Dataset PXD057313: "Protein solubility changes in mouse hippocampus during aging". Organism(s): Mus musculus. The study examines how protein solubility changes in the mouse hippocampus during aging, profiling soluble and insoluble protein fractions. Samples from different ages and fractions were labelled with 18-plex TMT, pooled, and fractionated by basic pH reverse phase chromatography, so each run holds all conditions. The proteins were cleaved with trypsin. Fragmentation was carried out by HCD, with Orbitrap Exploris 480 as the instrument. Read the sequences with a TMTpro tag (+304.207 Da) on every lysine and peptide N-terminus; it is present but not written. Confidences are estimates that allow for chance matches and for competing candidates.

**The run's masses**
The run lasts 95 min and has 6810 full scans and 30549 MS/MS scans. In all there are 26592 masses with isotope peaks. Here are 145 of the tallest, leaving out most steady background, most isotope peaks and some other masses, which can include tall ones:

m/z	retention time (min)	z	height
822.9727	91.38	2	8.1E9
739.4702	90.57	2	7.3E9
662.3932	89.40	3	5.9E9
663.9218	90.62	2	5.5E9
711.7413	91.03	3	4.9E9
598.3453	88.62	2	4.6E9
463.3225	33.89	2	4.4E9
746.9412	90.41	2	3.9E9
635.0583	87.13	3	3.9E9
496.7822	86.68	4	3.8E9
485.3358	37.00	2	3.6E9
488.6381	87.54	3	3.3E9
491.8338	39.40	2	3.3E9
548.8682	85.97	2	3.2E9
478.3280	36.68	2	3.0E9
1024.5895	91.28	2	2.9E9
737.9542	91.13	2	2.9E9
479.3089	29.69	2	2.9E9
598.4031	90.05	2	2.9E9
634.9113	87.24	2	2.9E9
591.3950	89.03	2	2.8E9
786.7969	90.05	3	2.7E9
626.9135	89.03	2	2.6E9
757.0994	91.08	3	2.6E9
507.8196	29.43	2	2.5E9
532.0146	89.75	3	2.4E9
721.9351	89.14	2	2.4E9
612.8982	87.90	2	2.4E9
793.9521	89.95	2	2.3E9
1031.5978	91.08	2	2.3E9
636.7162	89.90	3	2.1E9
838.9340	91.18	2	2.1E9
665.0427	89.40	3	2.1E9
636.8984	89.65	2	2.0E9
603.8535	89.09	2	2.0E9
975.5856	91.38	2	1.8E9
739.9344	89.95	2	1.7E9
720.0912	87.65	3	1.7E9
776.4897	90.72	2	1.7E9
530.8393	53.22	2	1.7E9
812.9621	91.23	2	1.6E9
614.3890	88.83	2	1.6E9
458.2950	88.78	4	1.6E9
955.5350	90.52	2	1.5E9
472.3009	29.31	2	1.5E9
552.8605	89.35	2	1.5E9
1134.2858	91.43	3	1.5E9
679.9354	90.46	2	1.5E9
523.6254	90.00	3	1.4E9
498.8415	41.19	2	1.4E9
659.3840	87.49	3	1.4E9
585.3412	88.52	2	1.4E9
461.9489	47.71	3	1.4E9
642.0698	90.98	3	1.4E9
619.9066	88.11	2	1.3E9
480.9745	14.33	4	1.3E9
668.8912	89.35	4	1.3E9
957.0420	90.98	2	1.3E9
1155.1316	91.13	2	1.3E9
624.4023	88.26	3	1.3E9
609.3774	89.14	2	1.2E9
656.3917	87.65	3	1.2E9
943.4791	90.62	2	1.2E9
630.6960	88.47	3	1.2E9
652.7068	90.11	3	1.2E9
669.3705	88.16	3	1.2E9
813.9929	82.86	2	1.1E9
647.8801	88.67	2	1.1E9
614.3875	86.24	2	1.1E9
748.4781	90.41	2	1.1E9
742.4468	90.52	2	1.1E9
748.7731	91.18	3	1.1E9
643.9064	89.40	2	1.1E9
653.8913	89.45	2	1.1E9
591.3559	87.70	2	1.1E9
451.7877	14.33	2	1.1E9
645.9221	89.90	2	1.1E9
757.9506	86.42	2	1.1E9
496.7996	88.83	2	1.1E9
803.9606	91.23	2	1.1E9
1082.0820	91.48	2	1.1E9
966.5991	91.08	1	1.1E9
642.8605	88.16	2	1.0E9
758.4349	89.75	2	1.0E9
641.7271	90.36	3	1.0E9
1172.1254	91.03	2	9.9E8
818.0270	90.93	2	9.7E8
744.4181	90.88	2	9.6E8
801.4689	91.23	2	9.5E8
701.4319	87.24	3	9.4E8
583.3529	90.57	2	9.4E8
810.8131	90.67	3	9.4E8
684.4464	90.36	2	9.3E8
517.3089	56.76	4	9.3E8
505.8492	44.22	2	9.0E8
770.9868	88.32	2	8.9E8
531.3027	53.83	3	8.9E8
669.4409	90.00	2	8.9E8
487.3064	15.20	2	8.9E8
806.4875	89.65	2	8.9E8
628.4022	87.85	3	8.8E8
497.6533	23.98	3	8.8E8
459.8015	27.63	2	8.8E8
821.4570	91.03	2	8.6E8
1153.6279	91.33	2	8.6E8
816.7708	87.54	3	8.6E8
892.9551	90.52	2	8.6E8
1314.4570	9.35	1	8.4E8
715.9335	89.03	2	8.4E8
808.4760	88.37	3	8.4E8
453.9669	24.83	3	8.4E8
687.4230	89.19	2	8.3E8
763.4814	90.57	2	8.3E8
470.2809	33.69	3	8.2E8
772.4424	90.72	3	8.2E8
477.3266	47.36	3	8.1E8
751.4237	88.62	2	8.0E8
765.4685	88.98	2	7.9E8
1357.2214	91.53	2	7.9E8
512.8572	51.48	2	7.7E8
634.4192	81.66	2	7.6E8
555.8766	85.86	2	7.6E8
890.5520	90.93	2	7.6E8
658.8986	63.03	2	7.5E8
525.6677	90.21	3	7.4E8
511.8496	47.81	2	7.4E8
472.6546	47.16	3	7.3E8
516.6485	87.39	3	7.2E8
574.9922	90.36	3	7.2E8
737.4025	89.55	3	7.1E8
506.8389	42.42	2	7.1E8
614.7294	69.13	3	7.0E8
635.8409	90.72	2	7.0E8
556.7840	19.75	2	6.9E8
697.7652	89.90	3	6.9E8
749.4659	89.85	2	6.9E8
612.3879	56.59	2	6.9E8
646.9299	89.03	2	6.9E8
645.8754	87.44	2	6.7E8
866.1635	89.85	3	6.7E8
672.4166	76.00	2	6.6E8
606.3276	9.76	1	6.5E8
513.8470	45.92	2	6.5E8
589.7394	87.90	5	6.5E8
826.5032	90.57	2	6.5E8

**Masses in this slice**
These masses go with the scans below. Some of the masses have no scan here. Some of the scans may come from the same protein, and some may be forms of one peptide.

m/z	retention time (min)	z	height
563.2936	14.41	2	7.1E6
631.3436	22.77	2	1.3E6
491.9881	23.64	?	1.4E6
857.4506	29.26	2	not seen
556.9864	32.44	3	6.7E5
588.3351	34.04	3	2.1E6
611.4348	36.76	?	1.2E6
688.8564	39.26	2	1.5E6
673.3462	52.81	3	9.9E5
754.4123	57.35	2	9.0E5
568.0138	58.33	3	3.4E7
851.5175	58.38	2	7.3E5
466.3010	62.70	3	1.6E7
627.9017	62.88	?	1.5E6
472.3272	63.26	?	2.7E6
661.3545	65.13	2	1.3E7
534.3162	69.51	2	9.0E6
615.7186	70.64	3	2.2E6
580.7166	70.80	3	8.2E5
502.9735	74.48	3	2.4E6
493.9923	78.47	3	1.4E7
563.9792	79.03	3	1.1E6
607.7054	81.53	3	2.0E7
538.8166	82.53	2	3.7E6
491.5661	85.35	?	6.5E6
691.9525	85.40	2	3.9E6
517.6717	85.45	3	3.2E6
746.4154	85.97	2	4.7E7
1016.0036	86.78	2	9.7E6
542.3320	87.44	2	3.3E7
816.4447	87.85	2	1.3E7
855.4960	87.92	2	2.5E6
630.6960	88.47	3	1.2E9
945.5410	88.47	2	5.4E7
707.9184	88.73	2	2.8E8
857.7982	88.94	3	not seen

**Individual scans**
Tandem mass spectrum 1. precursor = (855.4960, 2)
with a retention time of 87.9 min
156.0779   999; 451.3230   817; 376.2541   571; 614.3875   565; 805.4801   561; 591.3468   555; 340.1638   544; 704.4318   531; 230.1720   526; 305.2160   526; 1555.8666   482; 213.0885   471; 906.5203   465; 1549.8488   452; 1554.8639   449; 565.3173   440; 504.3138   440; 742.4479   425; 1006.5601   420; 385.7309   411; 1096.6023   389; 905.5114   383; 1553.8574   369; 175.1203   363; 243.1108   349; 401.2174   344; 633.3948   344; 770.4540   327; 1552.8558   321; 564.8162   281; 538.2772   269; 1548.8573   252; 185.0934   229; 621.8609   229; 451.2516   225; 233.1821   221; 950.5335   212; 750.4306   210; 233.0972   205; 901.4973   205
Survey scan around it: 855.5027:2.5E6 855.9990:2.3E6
Matched peaks:
451.3230: y1
614.3875: y2
742.4479: y3
905.5114: y4
1006.5601: y5
376.2541: b1
504.3138: b2
591.3468: b3
704.4318: b4
805.4801: b5
1096.6023: b7
950.5335: b6-H2O
305.2160: tag ion
Best candidate: AQSLTYQYK
Probability: 0.99
Protein: Elongator complex protein 6 (Elp6, Q8BK75)

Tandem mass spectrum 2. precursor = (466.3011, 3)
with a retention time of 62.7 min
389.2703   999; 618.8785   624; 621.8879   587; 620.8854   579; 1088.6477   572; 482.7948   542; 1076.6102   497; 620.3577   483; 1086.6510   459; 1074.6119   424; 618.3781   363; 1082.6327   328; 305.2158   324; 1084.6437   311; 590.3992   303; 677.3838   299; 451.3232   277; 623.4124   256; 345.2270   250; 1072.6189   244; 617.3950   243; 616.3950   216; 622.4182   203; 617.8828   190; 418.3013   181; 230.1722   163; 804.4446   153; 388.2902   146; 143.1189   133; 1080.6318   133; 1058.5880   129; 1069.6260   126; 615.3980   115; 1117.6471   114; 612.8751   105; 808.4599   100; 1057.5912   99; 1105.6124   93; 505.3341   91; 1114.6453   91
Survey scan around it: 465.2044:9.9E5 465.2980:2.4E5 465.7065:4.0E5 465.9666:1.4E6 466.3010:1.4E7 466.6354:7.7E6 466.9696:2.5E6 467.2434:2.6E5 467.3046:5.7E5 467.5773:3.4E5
Matched peaks:
451.3232: y1
389.2703: y4++
418.3013: b1
505.3341: b2
620.3577: b3
677.3838: b4
590.3992: y2-NH3
305.2158: tag ion
Best candidate: LSDGIRK
Probability: 0.95
Protein: Transaldolase (Taldo1, Q93092)

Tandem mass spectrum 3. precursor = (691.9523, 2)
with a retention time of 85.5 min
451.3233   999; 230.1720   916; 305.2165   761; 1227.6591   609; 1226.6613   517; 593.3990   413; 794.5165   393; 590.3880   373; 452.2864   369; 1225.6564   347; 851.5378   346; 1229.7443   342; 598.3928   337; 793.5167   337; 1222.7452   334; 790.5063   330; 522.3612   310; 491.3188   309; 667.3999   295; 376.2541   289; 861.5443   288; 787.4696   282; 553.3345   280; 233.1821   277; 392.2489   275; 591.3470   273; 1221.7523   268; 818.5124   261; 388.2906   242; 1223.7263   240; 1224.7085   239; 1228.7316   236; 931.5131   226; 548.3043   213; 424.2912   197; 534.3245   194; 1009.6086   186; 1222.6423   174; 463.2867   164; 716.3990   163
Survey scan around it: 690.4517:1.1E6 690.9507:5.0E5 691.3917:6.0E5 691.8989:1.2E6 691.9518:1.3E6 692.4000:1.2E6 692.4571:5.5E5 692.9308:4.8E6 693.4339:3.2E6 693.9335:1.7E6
Matched peaks:
451.3233: y1
522.3612: y2
593.3990: y3
793.5167: y5
392.2489: b1
491.3188: b2
590.3880: b3
790.5063: b5
861.5443: b6
305.2165: tag ion
Best candidate: SVVTVAAK
Probability: 0.99
Protein: Zinc finger protein 638 (Znf638, Q61464)

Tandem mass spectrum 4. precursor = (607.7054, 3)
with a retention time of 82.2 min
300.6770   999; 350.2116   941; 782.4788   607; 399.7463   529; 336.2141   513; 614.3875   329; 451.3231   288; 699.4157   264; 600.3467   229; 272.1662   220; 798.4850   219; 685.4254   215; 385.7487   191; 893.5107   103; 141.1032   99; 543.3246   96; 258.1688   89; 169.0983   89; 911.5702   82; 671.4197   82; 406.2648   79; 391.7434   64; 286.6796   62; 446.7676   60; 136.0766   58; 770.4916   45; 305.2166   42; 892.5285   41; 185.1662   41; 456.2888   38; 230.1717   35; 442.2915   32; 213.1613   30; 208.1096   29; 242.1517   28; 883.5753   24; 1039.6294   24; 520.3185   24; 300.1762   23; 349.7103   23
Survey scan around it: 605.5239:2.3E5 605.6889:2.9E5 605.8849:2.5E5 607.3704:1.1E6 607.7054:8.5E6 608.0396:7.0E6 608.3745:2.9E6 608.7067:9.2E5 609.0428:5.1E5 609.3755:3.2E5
Matched peaks:
451.3231: y1
614.3875: y2
685.4254: y3
782.4788: y4
391.7434: y4++
406.2648: b1
543.3246: b2
272.1662: b2++
600.3467: b3
300.6770: b3++
699.4157: b4
350.2116: b4++
798.4850: b5
399.7463: b5++
911.5702: b6
456.2888: b6++
1039.6294: b7
520.3185: b7++
893.5107: y5-NH3
671.4197: a4
770.4916: a5
883.5753: a6
141.1032: internal-PA-CO
169.0983: internal-PA
185.1662: internal-VI-CO
213.1613: internal-VI
242.1517: internal-IQ
136.0766: imm(Y)
305.2166: tag ion
Best candidate: THGVVIQPAYK
Probability: 0.99
Protein: OX-2 membrane glycoprotein (Cd200, O54901)

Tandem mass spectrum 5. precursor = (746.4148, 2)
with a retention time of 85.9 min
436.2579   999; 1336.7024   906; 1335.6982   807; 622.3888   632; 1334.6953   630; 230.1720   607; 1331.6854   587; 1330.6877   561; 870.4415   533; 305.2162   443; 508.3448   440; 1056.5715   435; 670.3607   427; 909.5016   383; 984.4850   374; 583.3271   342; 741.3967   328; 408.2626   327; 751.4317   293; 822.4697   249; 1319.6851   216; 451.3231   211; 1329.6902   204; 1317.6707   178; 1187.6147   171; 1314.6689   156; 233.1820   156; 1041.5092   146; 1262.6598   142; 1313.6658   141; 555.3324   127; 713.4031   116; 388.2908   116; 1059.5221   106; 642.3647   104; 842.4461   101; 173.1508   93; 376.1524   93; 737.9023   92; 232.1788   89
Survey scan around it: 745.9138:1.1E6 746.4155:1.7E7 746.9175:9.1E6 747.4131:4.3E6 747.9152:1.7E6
Matched peaks:
451.3231: y1
508.3448: y2
622.3888: y3
751.4317: y4
822.4697: y5
909.5016: y6
1056.5715: y7
436.2579: b1
583.3271: b2
670.3607: b3
741.3967: b4
870.4415: b5
984.4850: b6
1041.5092: b7
408.2626: a1
555.3324: a2
642.3647: a3
713.4031: a4
842.4461: a5
737.9023: p-NH3++
305.2162: tag ion
Best candidate: MFSAENGK
Probability: 0.99
Protein: Transaldolase (Taldo1, Q93092)

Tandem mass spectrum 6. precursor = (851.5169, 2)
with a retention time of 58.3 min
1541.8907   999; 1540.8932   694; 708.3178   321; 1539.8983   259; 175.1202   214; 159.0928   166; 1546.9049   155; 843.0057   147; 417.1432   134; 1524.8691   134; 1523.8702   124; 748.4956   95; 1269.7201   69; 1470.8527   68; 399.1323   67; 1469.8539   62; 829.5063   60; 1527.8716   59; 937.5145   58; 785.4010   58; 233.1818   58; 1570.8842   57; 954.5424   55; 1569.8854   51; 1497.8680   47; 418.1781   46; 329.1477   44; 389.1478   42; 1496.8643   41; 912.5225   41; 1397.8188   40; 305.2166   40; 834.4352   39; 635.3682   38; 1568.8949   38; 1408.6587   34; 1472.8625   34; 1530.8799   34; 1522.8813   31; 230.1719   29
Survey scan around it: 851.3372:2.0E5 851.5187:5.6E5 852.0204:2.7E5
Matched peaks:
748.4956: y4
635.3682: b3
954.5424: b5
937.5145: b5-NH3
843.0057: p-NH3++
305.2166: tag ion
Best candidate: TQTYRPLSK
Probability: 0.90
Protein: Sorbin and SH3 domain-containing protein 2 (Sorbs2, Q3UTJ2)

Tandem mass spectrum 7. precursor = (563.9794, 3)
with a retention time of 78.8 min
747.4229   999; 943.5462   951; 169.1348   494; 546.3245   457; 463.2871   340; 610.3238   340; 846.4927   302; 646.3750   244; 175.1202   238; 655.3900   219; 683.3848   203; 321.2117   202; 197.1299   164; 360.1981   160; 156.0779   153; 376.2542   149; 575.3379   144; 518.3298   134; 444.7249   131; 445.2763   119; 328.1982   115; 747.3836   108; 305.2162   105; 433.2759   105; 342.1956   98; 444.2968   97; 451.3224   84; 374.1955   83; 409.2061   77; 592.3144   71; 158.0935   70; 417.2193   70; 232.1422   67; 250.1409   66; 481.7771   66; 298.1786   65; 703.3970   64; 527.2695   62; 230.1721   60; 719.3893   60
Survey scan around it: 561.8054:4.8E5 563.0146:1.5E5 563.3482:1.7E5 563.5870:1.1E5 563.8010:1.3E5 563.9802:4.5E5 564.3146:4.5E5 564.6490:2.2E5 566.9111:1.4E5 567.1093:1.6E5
Matched peaks:
175.1202: y1
232.1422: y2
444.2968: y4
575.3379: y5
646.3750: y6
747.4229: y7
846.4927: y8
943.5462: y9
376.2542: b1
463.2871: b2
610.3238: b3
747.3836: b4
374.1955: b4++
158.0935: y1-NH3
445.2763: b2-H2O
546.3245: b3-CH4SO
592.3144: b3-H2O
683.3848: b4-CH4SO
719.3893: a4
169.1348: internal-PV-CO
197.1299: internal-PV
298.1786: internal-PVT
417.2193: internal-TAML
305.2162: tag ion
Best candidate: ASM[Oxidation]HPVTAMLVGR
Probability: 0.99
Protein: Leukotriene A-4 hydrolase (Lta4h, P24527)

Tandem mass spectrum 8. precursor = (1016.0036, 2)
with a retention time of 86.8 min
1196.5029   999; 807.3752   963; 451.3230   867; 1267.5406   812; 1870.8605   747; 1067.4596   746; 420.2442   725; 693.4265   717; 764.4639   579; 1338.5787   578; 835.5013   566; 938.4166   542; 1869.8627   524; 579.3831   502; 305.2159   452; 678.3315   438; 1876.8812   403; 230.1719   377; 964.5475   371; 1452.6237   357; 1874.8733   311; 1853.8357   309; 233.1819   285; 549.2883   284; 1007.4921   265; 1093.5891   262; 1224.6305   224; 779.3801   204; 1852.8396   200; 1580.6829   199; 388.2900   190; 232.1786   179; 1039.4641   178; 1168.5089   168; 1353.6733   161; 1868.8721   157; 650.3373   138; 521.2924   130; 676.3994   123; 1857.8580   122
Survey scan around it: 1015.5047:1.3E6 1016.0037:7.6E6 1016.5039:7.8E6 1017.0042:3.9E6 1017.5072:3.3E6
Matched peaks:
451.3230: y1
579.3831: y2
693.4265: y3
764.4639: y4
835.5013: y5
964.5475: y6
1093.5891: y7
1224.6305: y8
1353.6733: y9
420.2442: b1
549.2883: b2
678.3315: b3
807.3752: b4
938.4166: b5
1067.4596: b6
1196.5029: b7
1267.5406: b8
1338.5787: b9
1452.6237: b10
1580.6829: b11
676.3994: y3-NH3
521.2924: a2
650.3373: a3
779.3801: a4
1039.4641: a6
1168.5089: a7
1007.4921: p-NH3++
305.2159: tag ion
Best candidate: DEEEMEEAANQK
Probability: 0.99
Protein: Voltage-dependent N-type calcium channel subunit alpha-1B (Cacna1b, O55017)

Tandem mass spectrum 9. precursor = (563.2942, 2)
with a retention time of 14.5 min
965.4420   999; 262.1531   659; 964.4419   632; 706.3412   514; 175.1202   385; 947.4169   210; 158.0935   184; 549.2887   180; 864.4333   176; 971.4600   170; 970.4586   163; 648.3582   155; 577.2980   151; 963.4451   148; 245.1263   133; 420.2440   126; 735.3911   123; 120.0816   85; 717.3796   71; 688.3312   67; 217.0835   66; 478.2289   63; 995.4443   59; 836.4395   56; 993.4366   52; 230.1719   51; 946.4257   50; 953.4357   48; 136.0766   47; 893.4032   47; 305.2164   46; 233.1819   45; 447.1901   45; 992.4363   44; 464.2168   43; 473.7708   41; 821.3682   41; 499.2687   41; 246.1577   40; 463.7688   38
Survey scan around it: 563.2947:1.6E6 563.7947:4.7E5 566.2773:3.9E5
Matched peaks:
175.1202: y1
262.1531: y2
478.2289: y4
577.2980: y5
706.3412: y6
420.2440: b1
549.2887: b2
648.3582: b3
735.3911: b4
864.4333: b5
158.0935: y1-NH3
245.1263: y2-NH3
688.3312: y6-H2O
717.3796: b4-H2O
836.4395: a5
217.0835: internal-SE
305.2164: tag ion
Best candidate: DEVSESR
Probability: 0.99
Protein: Neurofilament light polypeptide (Nefl, P08551)

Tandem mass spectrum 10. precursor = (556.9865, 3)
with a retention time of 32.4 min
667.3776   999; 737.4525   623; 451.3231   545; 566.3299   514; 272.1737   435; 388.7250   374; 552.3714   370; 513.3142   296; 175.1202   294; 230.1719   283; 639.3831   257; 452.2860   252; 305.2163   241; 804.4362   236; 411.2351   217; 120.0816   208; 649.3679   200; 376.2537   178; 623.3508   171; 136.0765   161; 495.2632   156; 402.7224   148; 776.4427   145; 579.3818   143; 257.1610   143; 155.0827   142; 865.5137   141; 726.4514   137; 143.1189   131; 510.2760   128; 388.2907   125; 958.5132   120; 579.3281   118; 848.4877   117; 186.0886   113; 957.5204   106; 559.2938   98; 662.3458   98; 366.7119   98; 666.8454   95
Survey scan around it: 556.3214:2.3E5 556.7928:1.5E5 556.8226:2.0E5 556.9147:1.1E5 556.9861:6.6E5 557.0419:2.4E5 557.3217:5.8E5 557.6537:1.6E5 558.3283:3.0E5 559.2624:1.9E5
Matched peaks:
451.3231: y1
552.3714: y2
737.4525: y4
865.5137: y5
452.2860: b1
566.3299: b2
667.3776: b3
804.4362: b4
402.7224: b4++
495.2632: b6++
559.2938: b7++
848.4877: y5-NH3
649.3679: b3-H2O
639.3831: a3
776.4427: a4
186.0886: internal-QG
120.0816: imm(F)
305.2163: tag ion
Best candidate: FNTHQGQTK
Probability: 0.99
Protein: Diphosphomevalonate decarboxylase (Mvd, Q99JF5)

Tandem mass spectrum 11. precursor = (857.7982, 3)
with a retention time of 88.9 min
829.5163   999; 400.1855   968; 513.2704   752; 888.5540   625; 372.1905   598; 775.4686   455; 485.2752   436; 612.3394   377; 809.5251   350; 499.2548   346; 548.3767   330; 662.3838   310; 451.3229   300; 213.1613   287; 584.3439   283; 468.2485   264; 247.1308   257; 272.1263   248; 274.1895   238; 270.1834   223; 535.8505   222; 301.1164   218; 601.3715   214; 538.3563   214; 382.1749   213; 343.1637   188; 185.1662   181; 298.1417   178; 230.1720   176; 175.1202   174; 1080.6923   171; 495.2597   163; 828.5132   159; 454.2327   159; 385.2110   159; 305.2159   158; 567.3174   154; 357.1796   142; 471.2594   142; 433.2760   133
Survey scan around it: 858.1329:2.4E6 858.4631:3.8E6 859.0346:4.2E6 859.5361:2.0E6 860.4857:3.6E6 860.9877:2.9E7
Matched peaks:
451.3229: y1
538.3563: y2
535.8505: b4++
601.3715: b5++
305.2159: tag ion
Best candidate: KAVYMMPTEGDDSSK
Probability: 0.90
Protein: Ubiquitin carboxyl-terminal hydrolase 7 (Usp7, Q6A4J8)

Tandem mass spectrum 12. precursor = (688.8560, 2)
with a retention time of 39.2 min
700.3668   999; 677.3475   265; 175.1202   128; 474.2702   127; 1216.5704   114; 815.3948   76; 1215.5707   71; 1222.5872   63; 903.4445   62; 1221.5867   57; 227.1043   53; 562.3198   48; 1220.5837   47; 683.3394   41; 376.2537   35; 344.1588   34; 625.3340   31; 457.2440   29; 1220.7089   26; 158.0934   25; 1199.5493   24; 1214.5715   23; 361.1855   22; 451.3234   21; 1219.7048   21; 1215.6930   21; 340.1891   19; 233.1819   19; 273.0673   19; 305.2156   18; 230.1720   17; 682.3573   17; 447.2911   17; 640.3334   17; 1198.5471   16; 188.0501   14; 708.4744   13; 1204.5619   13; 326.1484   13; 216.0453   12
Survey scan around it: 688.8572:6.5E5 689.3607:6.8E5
Matched peaks:
175.1202: y1
361.1855: y3
474.2702: y4
700.3668: y6
815.3948: y7
376.2537: b1
447.2911: b2
562.3198: b3
677.3475: b4
903.4445: b6
158.0934: y1-NH3
344.1588: y3-NH3
457.2440: y4-NH3
682.3573: y6-H2O
683.3394: y6-NH3
227.1043: internal-PE
340.1891: internal-PEI
305.2156: tag ion
Best candidate: AADDPEIGER
Probability: 0.99
Protein: Bromodomain PHD finger transcription factor (Bptf, A2A654)

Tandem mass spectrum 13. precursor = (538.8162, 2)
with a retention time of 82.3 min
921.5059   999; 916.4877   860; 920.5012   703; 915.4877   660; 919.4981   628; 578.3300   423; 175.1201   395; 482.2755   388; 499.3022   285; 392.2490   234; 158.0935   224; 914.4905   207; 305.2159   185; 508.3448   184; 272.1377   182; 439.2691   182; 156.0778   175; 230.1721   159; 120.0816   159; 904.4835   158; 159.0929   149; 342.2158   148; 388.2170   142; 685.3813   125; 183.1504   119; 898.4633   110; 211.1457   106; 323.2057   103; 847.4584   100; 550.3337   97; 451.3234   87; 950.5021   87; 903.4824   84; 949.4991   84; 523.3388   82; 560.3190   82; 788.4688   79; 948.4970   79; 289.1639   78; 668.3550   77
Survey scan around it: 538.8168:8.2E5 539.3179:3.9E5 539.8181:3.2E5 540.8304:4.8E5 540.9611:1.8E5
Matched peaks:
175.1201: y1
289.1639: y3
499.3022: y5
685.3813: y6
392.2490: b1
578.3300: b2
788.4688: b4
158.0935: y1-NH3
272.1377: y3-NH3
482.2755: y5-NH3
668.3550: y6-NH3
560.3190: b2-H2O
550.3337: a2
159.0929: imm(W)
305.2159: tag ion
Best candidate: SWPLGGR
Probability: 0.95
Protein: Amyloid beta precursor like protein 1 (Aplp1, Q03157)

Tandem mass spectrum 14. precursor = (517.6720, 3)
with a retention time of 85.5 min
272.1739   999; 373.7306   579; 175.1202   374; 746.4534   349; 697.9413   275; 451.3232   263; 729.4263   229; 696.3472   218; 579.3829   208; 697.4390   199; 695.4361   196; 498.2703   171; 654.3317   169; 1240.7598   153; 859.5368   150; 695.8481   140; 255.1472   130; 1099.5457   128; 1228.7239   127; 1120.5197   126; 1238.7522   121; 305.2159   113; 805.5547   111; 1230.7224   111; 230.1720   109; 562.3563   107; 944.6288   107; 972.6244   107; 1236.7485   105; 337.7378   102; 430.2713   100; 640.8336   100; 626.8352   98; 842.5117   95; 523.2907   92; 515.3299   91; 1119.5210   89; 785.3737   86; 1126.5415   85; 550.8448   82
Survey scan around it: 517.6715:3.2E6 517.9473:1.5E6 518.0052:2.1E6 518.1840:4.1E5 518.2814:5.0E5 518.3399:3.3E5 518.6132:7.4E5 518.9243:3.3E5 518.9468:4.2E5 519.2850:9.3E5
Matched peaks:
451.3232: y1
579.3829: y2
805.5547: y4
746.4534: b4
373.7306: b4++
859.5368: b5
430.2713: b5++
972.6244: b6
550.8448: b7++
562.3563: y2-NH3
515.3299: b2-NH3
729.4263: b4-NH3
842.5117: b5-NH3
944.6288: a6
305.2159: tag ion
Best candidate: RAVDLIQK
Probability: 0.75
Protein: Flap endonuclease 1 (Fen1, P39749), if the peptide is right

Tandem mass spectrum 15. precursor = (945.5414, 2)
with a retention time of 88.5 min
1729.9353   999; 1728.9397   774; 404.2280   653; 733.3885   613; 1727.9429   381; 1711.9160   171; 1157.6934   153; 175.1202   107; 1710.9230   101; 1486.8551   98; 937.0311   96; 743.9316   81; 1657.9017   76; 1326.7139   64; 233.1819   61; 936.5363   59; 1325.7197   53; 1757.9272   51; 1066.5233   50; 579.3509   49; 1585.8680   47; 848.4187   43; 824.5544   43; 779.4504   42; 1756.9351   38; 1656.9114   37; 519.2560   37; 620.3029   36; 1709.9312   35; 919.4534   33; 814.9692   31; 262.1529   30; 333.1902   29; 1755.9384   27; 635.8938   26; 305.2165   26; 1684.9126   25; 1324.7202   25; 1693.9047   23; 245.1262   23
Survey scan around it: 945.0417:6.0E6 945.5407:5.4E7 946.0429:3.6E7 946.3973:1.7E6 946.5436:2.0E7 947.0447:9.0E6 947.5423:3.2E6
Matched peaks:
175.1202: y1
262.1529: y2
333.1902: y3
404.2280: y4
519.2560: y5
620.3029: y6
733.3885: y7
848.4187: y8
919.4534: y9
1066.5233: y10
824.5544: b2
1157.6934: b5
635.8938: b6++
1486.8551: b8
743.9316: b8++
779.4504: b9++
814.9692: b10++
245.1262: y2-NH3
936.5363: p-H2O++
937.0311: p-NH3++
305.2165: tag ion
Best candidate: SKFADLTDAASR
Probability: 0.99
Protein: Glial fibrillary acidic protein (Gfap, P03995)

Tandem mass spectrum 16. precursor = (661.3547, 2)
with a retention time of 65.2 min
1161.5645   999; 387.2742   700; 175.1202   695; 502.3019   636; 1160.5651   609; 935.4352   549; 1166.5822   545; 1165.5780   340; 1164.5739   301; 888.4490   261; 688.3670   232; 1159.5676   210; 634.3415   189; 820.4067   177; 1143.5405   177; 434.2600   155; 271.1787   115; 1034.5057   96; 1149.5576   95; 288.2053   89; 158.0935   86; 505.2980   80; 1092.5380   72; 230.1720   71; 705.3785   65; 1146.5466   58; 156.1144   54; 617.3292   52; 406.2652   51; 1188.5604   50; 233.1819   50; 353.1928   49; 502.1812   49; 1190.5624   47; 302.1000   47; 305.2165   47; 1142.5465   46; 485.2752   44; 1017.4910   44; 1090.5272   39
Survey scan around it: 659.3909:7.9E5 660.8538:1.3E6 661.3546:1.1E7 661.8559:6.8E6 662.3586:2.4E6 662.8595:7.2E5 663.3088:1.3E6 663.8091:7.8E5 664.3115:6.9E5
Matched peaks:
175.1202: y1
288.2053: y2
387.2742: y3
502.3019: y4
617.3292: y5
688.3670: y6
888.4490: y8
434.2600: b1
505.2980: b2
634.3415: b3
705.3785: b4
820.4067: b5
935.4352: b6
1034.5057: b7
158.0935: y1-NH3
271.1787: y2-NH3
485.2752: y4-NH3
406.2652: a1
302.1000: internal-ADD
305.2165: tag ion
Best candidate: EAEADDVLR
Probability: 0.99
Protein: Voltage-dependent N-type calcium channel subunit alpha-1B (Cacna1b, O55017)

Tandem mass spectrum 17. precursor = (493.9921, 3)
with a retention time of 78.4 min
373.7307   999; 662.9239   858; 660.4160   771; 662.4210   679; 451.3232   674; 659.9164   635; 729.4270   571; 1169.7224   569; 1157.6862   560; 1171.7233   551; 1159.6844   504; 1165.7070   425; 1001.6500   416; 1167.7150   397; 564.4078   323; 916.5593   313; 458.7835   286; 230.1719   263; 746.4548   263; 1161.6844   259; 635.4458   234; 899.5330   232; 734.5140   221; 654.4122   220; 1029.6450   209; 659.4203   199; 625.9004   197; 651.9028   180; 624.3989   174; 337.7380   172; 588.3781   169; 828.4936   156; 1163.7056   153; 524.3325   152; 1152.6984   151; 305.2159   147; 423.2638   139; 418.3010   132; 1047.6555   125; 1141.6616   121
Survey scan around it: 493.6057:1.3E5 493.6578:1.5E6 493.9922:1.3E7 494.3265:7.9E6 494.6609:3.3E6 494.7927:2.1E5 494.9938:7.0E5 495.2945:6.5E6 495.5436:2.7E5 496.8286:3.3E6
Matched peaks:
451.3232: y1
564.4078: y2
635.4458: y3
734.5140: y4
418.3010: b1
746.4548: b4
373.7307: b4++
423.2638: b5++
916.5593: b6
458.7835: b6++
1029.6450: b7
729.4270: b4-NH3
828.4936: b5-NH3
899.5330: b6-NH3
1001.6500: a7
305.2159: tag ion
Best candidate: LRGDVAIK
Probability: 0.95
Protein: Arfaptin-2 (Arfip2, Q8K221)

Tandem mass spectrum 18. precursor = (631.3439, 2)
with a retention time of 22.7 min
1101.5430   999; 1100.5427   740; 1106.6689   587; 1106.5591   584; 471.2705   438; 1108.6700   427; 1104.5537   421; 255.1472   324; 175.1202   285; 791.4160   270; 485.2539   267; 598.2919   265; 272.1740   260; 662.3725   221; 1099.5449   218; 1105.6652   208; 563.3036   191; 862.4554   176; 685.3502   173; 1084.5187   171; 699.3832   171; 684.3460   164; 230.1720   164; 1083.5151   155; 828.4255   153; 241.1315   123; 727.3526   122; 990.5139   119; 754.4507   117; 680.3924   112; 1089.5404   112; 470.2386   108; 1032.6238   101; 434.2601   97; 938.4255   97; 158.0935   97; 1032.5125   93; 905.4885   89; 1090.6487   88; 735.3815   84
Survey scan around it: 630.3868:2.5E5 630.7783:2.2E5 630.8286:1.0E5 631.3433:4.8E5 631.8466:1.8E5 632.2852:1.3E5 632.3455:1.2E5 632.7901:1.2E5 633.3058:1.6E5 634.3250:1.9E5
Matched peaks:
175.1202: y1
272.1740: y2
471.2705: y4
699.3832: y6
828.4255: y7
434.2601: b1
563.3036: b2
662.3725: b3
791.4160: b4
862.4554: b5
990.5139: b6
158.0935: y1-NH3
255.1472: y2-NH3
Best candidate: EEVEAQPR
Probability: 0.99
Protein: Voltage-dependent N-type calcium channel subunit alpha-1B (Cacna1b, O55017)

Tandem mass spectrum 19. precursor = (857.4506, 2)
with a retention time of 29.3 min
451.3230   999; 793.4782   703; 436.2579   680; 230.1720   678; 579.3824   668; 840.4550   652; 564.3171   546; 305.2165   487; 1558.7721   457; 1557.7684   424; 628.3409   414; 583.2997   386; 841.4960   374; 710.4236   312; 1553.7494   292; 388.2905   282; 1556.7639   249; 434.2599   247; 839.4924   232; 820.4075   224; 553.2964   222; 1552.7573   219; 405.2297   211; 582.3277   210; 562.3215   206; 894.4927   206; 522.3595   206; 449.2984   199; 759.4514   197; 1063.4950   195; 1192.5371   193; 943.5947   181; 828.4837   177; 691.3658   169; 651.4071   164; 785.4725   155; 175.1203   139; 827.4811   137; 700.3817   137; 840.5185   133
Matched peaks:
451.3230: y1
522.3595: y2
651.4071: y3
894.4927: y5
434.2599: b1
562.3215: b2
691.3658: b3
820.4075: b4
1063.4950: b6
1192.5371: b7
305.2165: tag ion
Best candidate: EQEENEEAK
Probability: 0.99
Protein: Gamma-synuclein (Sncg, Q9Z0F7)

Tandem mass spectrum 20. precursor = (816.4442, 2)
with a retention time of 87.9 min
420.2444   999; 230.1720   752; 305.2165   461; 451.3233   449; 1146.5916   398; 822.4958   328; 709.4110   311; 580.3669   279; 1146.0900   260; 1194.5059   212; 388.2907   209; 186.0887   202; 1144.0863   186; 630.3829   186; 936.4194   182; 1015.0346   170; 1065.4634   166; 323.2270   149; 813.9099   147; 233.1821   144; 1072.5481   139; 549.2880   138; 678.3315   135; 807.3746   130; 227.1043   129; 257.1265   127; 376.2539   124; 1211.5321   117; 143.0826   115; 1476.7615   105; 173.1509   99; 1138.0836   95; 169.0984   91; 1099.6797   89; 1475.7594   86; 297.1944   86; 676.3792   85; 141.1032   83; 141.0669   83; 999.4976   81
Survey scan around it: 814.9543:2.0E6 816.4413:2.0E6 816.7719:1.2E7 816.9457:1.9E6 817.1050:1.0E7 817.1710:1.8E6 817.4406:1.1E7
Matched peaks:
451.3233: y1
580.3669: y2
376.2539: b1
676.3792: b3
305.2165: tag ion
Best candidate: AWNMSASEK
Probability: 0.90
Protein: Threonine synthase-like 1 (Thnsl1, Q8BH55)

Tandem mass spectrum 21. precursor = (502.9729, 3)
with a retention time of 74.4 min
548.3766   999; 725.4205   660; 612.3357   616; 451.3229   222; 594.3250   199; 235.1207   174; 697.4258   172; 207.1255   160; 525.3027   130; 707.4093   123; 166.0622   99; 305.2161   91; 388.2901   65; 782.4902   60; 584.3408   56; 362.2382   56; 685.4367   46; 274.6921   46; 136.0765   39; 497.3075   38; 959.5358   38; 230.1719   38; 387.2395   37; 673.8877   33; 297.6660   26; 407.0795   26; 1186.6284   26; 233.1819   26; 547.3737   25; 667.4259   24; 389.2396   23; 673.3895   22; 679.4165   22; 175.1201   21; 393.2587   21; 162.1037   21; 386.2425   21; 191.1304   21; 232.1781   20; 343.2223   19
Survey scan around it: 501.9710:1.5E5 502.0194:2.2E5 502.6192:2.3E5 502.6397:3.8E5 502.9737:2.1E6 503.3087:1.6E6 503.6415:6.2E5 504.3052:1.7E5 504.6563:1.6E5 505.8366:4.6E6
Matched peaks:
451.3229: y1
548.3766: y2
274.6921: y2++
685.4367: y3
343.2223: y3++
782.4902: y4
362.2382: b1
525.3027: b2
612.3357: b3
725.4205: b4
959.5358: b6
667.4259: y3-H2O
594.3250: b3-H2O
707.4093: b4-H2O
497.3075: a2
584.3408: a3
697.4258: a4
207.1255: internal-PH-CO
235.1207: internal-PH
136.0765: imm(Y)
305.2161: tag ion
Best candidate: GYSLPHPK
Probability: 0.99
Protein: Proline-rich coiled-coil 2B (Prrc2b, F8WHT3)

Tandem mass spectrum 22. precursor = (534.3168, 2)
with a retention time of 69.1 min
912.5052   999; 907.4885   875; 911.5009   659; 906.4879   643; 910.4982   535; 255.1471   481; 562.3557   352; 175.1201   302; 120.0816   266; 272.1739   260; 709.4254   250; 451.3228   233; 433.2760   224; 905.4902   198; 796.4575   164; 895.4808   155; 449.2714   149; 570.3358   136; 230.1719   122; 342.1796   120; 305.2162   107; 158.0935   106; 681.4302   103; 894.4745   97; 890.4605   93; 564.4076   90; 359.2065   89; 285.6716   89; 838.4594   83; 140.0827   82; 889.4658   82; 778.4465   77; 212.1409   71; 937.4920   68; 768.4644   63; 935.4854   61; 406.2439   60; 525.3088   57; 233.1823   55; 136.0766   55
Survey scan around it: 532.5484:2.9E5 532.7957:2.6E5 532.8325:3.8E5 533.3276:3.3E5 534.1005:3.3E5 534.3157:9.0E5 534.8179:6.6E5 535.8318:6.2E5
Matched peaks:
175.1201: y1
272.1739: y2
359.2065: y3
449.2714: b2
562.3557: b3
709.4254: b4
796.4575: b5
158.0935: y1-NH3
255.1471: y2-NH3
342.1796: y3-NH3
778.4465: b5-H2O
681.4302: a4
768.4644: a5
525.3088: p-H2O++
120.0816: imm(F)
305.2162: tag ion
Best candidate: GSLFSPR
Probability: 0.99
Protein: Sodium channel protein type 1 subunit alpha (Scn1a, A2APX8) (or a close relative)

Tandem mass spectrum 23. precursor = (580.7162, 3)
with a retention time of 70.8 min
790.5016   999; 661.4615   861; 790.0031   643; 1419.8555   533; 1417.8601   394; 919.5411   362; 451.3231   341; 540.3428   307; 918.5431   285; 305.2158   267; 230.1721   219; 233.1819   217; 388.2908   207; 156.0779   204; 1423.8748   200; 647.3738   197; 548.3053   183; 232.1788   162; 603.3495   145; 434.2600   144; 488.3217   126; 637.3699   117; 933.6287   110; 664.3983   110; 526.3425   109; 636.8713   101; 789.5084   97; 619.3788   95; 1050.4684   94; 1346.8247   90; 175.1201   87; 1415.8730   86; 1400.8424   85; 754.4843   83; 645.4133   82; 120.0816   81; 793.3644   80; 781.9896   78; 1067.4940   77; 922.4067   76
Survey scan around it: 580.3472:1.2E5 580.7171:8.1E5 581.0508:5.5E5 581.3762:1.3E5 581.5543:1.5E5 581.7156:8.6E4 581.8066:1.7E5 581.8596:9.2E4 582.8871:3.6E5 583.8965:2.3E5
Matched peaks:
451.3231: y1
661.4615: y3
434.2600: b1
548.3053: b2
647.3738: b3
540.3428: b4++
645.4133: b6++
619.3788: a3
305.2158: tag ion
Best candidate: ENVKPIK
Probability: 0.98
Protein: Remodeling and spacing factor 1 (Rsf1, E9PWW9)

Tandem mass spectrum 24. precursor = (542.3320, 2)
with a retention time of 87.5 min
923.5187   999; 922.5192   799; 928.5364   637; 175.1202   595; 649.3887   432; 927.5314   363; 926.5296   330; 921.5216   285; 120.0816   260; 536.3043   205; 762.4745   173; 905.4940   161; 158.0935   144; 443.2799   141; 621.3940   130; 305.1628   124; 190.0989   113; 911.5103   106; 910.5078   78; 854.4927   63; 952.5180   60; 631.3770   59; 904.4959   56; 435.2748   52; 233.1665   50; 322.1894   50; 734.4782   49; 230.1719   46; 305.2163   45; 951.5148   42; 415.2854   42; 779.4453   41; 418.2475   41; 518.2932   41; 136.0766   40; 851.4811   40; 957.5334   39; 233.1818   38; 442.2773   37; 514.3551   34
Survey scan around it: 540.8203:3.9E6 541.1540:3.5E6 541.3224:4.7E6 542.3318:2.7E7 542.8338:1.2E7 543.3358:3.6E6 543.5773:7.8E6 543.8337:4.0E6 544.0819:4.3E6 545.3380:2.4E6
Matched peaks:
175.1202: y1
322.1894: y2
435.2748: y3
536.3043: b3
649.3887: b4
762.4745: b5
158.0935: y1-NH3
305.1628: y2-NH3
418.2475: y3-NH3
518.2932: b3-H2O
631.3770: b4-H2O
621.3940: a4
734.4782: a5
120.0816: imm(F)
305.2163: tag ion
Best candidate: SGSLLFR
Probability: 0.35
Alternatives: GSSLLFR - 0.25
The fragments do not clearly separate these candidates.

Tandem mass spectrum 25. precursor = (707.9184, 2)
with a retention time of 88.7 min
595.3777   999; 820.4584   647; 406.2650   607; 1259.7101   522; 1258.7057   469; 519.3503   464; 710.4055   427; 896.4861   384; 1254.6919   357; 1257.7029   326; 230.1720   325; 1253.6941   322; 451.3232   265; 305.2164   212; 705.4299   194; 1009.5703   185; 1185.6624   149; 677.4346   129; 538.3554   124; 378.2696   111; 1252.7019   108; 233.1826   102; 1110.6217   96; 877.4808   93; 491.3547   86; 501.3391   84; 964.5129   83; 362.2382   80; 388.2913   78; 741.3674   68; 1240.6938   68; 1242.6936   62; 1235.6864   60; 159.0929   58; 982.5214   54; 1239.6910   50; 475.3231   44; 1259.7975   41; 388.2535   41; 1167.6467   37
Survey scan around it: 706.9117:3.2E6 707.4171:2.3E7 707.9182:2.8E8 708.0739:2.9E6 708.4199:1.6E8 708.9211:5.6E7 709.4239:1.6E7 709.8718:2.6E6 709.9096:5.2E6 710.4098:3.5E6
Matched peaks:
451.3232: y1
538.3554: y2
595.3777: y3
710.4055: y4
896.4861: y5
1009.5703: y6
406.2650: b1
519.3503: b2
705.4299: b3
820.4584: b4
877.4808: b5
964.5129: b6
501.3391: b2-H2O
378.2696: a1
491.3547: a2
677.4346: a3
159.0929: imm(W)
305.2164: tag ion
Best candidate: TIWDGSK
Probability: 0.99
Protein: Adenylyl cyclase-associated protein 2 (Cap2, Q9CYT6)

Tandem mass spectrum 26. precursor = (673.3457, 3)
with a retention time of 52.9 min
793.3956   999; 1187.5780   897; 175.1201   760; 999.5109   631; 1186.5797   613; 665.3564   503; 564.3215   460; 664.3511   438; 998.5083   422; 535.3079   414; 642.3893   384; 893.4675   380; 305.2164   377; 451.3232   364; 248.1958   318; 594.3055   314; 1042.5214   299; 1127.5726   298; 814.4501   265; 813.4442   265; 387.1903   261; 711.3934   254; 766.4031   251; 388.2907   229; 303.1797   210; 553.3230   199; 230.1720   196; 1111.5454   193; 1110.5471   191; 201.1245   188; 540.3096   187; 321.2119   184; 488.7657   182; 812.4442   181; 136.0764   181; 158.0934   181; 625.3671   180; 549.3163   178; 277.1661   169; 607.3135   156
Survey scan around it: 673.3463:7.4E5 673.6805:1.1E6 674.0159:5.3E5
Matched peaks:
175.1201: y1
303.1797: y2
553.3230: y4
277.1661: y4++
711.3934: y6
812.4442: y7
998.5083: y9
535.3079: b2
664.3511: b3
793.3956: b4
158.0934: y1-NH3
305.2164: tag ion
Best candidate: TEEEVQGETSAHIQR
Probability: 0.99
Protein: Sodium/hydrogen exchanger 9B2 (Slc9b2, Q5BKR2)

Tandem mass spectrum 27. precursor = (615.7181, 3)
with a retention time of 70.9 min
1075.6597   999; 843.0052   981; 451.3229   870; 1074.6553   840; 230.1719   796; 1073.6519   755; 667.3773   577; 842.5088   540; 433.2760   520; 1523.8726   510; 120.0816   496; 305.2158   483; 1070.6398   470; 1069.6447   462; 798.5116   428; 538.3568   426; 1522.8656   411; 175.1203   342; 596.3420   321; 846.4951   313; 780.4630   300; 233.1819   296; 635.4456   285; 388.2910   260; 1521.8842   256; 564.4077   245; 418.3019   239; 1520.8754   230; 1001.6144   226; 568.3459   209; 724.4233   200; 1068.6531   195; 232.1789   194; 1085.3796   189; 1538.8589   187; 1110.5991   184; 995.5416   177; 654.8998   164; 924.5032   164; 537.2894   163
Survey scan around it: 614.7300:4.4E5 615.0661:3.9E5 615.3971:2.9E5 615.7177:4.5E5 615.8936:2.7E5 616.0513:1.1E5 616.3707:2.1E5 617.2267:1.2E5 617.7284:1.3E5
Matched peaks:
451.3229: y1
538.3568: y2
724.4233: y4
924.5032: y6
995.5416: y7
418.3019: b1
305.2158: tag ion
Best candidate: LKAAEADSK
Probability: 0.90
Protein: Metastasis-associated protein MTA2 (Mta2, Q9R190)

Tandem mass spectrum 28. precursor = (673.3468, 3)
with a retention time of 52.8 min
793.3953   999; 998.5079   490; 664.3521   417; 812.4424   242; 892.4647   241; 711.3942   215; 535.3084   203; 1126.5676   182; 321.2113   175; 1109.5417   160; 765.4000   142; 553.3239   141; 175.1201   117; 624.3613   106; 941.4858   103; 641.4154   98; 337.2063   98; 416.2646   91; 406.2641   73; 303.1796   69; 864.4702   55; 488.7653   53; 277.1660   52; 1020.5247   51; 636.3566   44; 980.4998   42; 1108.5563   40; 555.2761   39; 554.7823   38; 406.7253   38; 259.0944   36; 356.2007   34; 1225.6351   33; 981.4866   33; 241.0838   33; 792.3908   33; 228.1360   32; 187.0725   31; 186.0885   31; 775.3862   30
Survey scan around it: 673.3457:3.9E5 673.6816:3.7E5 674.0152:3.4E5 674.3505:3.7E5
Same precursor as scan 26 and at about the same time. Shared peaks include that scan's b4, y1, y2, y4, y4++, y6, y7 and y9.
Matched peaks:
175.1201: y1
303.1796: y2
416.2646: y3
553.3239: y4
277.1660: y4++
624.3613: y5
711.3942: y6
356.2007: y6++
812.4424: y7
406.7253: y7++
941.4858: y8
998.5079: y9
1126.5676: y10
1225.6351: y11
406.2641: b1
535.3084: b2
664.3521: b3
793.3953: b4
892.4647: b5
1020.5247: b6
980.4998: y9-H2O
981.4866: y9-NH3
1108.5563: y10-H2O
1109.5417: y10-NH3
554.7823: y10-H2O++
555.2761: y10-NH3++
775.3862: b4-H2O
636.3566: a3
765.4000: a4
864.4702: a5
186.0885: internal-QG
187.0725: internal-GE
228.1360: internal-VQ
241.0838: internal-EE-H2O
259.0944: internal-EE
Best candidate: TEEEVQGETSAHIQR
Probability: 0.99
Protein: Sodium/hydrogen exchanger 9B2 (Slc9b2, Q5BKR2)

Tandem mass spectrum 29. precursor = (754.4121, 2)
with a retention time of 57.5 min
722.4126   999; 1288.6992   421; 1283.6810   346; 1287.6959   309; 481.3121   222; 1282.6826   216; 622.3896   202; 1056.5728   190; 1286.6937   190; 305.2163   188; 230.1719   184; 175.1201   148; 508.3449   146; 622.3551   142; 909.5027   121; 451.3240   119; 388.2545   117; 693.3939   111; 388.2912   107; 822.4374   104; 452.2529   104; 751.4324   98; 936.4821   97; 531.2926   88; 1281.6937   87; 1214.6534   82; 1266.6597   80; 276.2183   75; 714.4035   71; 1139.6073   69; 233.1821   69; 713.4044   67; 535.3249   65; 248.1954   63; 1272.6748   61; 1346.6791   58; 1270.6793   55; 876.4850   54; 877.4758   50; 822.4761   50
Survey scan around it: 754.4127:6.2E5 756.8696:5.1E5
Compared with scan 5, this peptide measures about 15.99 Da heavier. Recurring here: scan 5's y1, y2, y3, y4, y5, y6 and y7. Shifted by that mass: that scan's b1 to 452.2529.
Matched peaks:
451.3240: y1
508.3449: y2
622.3896: y3
751.4324: y4
822.4761: y5
909.5027: y6
1056.5728: y7
452.2529: b1
535.3249: b2-CH4SO
622.3551: b3-CH4SO
693.3939: b4-CH4SO
822.4374: b5-CH4SO
936.4821: b6-CH4SO
722.4126: p-CH4SO++
305.2163: tag ion
Best candidate: M[Oxidation]FSAENGK
Probability: 0.99
Protein: Transaldolase (Taldo1, Q93092)

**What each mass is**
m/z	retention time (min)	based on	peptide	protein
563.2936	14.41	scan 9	DEVSESR	Nefl
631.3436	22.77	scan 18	EEVEAQPR	Cacna1b
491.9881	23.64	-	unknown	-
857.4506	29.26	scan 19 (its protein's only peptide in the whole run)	EQEENEEAK	Sncg (rests on one peptide)
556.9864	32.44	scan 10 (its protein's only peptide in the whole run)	FNTHQGQTK	Mvd (rests on one peptide)
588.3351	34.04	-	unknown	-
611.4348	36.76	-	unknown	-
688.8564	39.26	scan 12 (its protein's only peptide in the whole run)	AADDPEIGER	Bptf (rests on one peptide)
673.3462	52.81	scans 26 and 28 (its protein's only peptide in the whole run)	TEEEVQGETSAHIQR	Slc9b2 (rests on one peptide)
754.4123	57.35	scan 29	M[Oxidation]FSAENGK	Taldo1
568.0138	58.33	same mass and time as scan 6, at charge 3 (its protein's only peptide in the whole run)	TQTYRPLSK	Sorbs2 (rests on one peptide)
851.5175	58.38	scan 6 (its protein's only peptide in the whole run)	TQTYRPLSK	Sorbs2 (rests on one peptide)
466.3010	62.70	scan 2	LSDGIRK	Taldo1
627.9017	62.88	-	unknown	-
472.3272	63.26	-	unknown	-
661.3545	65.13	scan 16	EAEADDVLR	Cacna1b
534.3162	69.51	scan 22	GSLFSPR	Scn1a (or a close relative)
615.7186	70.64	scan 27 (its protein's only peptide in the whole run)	LKAAEADSK	Mta2 (rests on one peptide)
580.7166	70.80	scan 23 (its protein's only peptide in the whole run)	ENVKPIK	Rsf1 (rests on one peptide)
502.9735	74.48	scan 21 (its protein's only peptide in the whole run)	GYSLPHPK	Prrc2b (rests on one peptide)
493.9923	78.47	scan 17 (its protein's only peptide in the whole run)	LRGDVAIK	Arfip2 (rests on one peptide)
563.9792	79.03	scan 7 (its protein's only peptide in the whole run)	ASM[Oxidation]HPVTAMLVGR	Lta4h (rests on one peptide)
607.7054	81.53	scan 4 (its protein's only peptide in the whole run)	THGVVIQPAYK	Cd200 (rests on one peptide)
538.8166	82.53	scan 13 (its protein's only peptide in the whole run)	SWPLGGR	Aplp1 (rests on one peptide)
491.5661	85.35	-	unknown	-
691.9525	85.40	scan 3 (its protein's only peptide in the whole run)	SVVTVAAK	Znf638 (rests on one peptide)
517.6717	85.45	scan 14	RAVDLIQK (uncertain)	Fen1, if the peptide is right
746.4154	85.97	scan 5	MFSAENGK	Taldo1
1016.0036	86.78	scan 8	DEEEMEEAANQK	Cacna1b
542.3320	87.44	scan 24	SGSLLFR (only a guess)	-
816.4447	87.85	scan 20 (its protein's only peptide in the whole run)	AWNMSASEK	Thnsl1 (rests on one peptide)
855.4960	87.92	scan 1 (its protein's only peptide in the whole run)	AQSLTYQYK	Elp6 (rests on one peptide)
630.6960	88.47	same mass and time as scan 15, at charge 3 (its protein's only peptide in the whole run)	SKFADLTDAASR	Gfap (rests on one peptide)
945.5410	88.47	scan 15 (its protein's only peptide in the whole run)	SKFADLTDAASR	Gfap (rests on one peptide)
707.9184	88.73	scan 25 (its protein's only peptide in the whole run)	TIWDGSK	Cap2 (rests on one peptide)
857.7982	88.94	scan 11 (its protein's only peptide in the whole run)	KAVYMMPTEGDDSSK	Usp7 (rests on one peptide)

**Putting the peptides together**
- Scans 2, 5 and 29: 2 peptides of Transaldolase (Taldo1, Q93092). These scans cover residues 308-314 and 330-337 of its 337 residues.
- Scans 8, 16 and 18: 3 peptides of Voltage-dependent N-type calcium channel subunit alpha-1B (Cacna1b, O55017). These scans cover residues 721-732, 1099-1107 and 1325-1332 of its 2327 residues.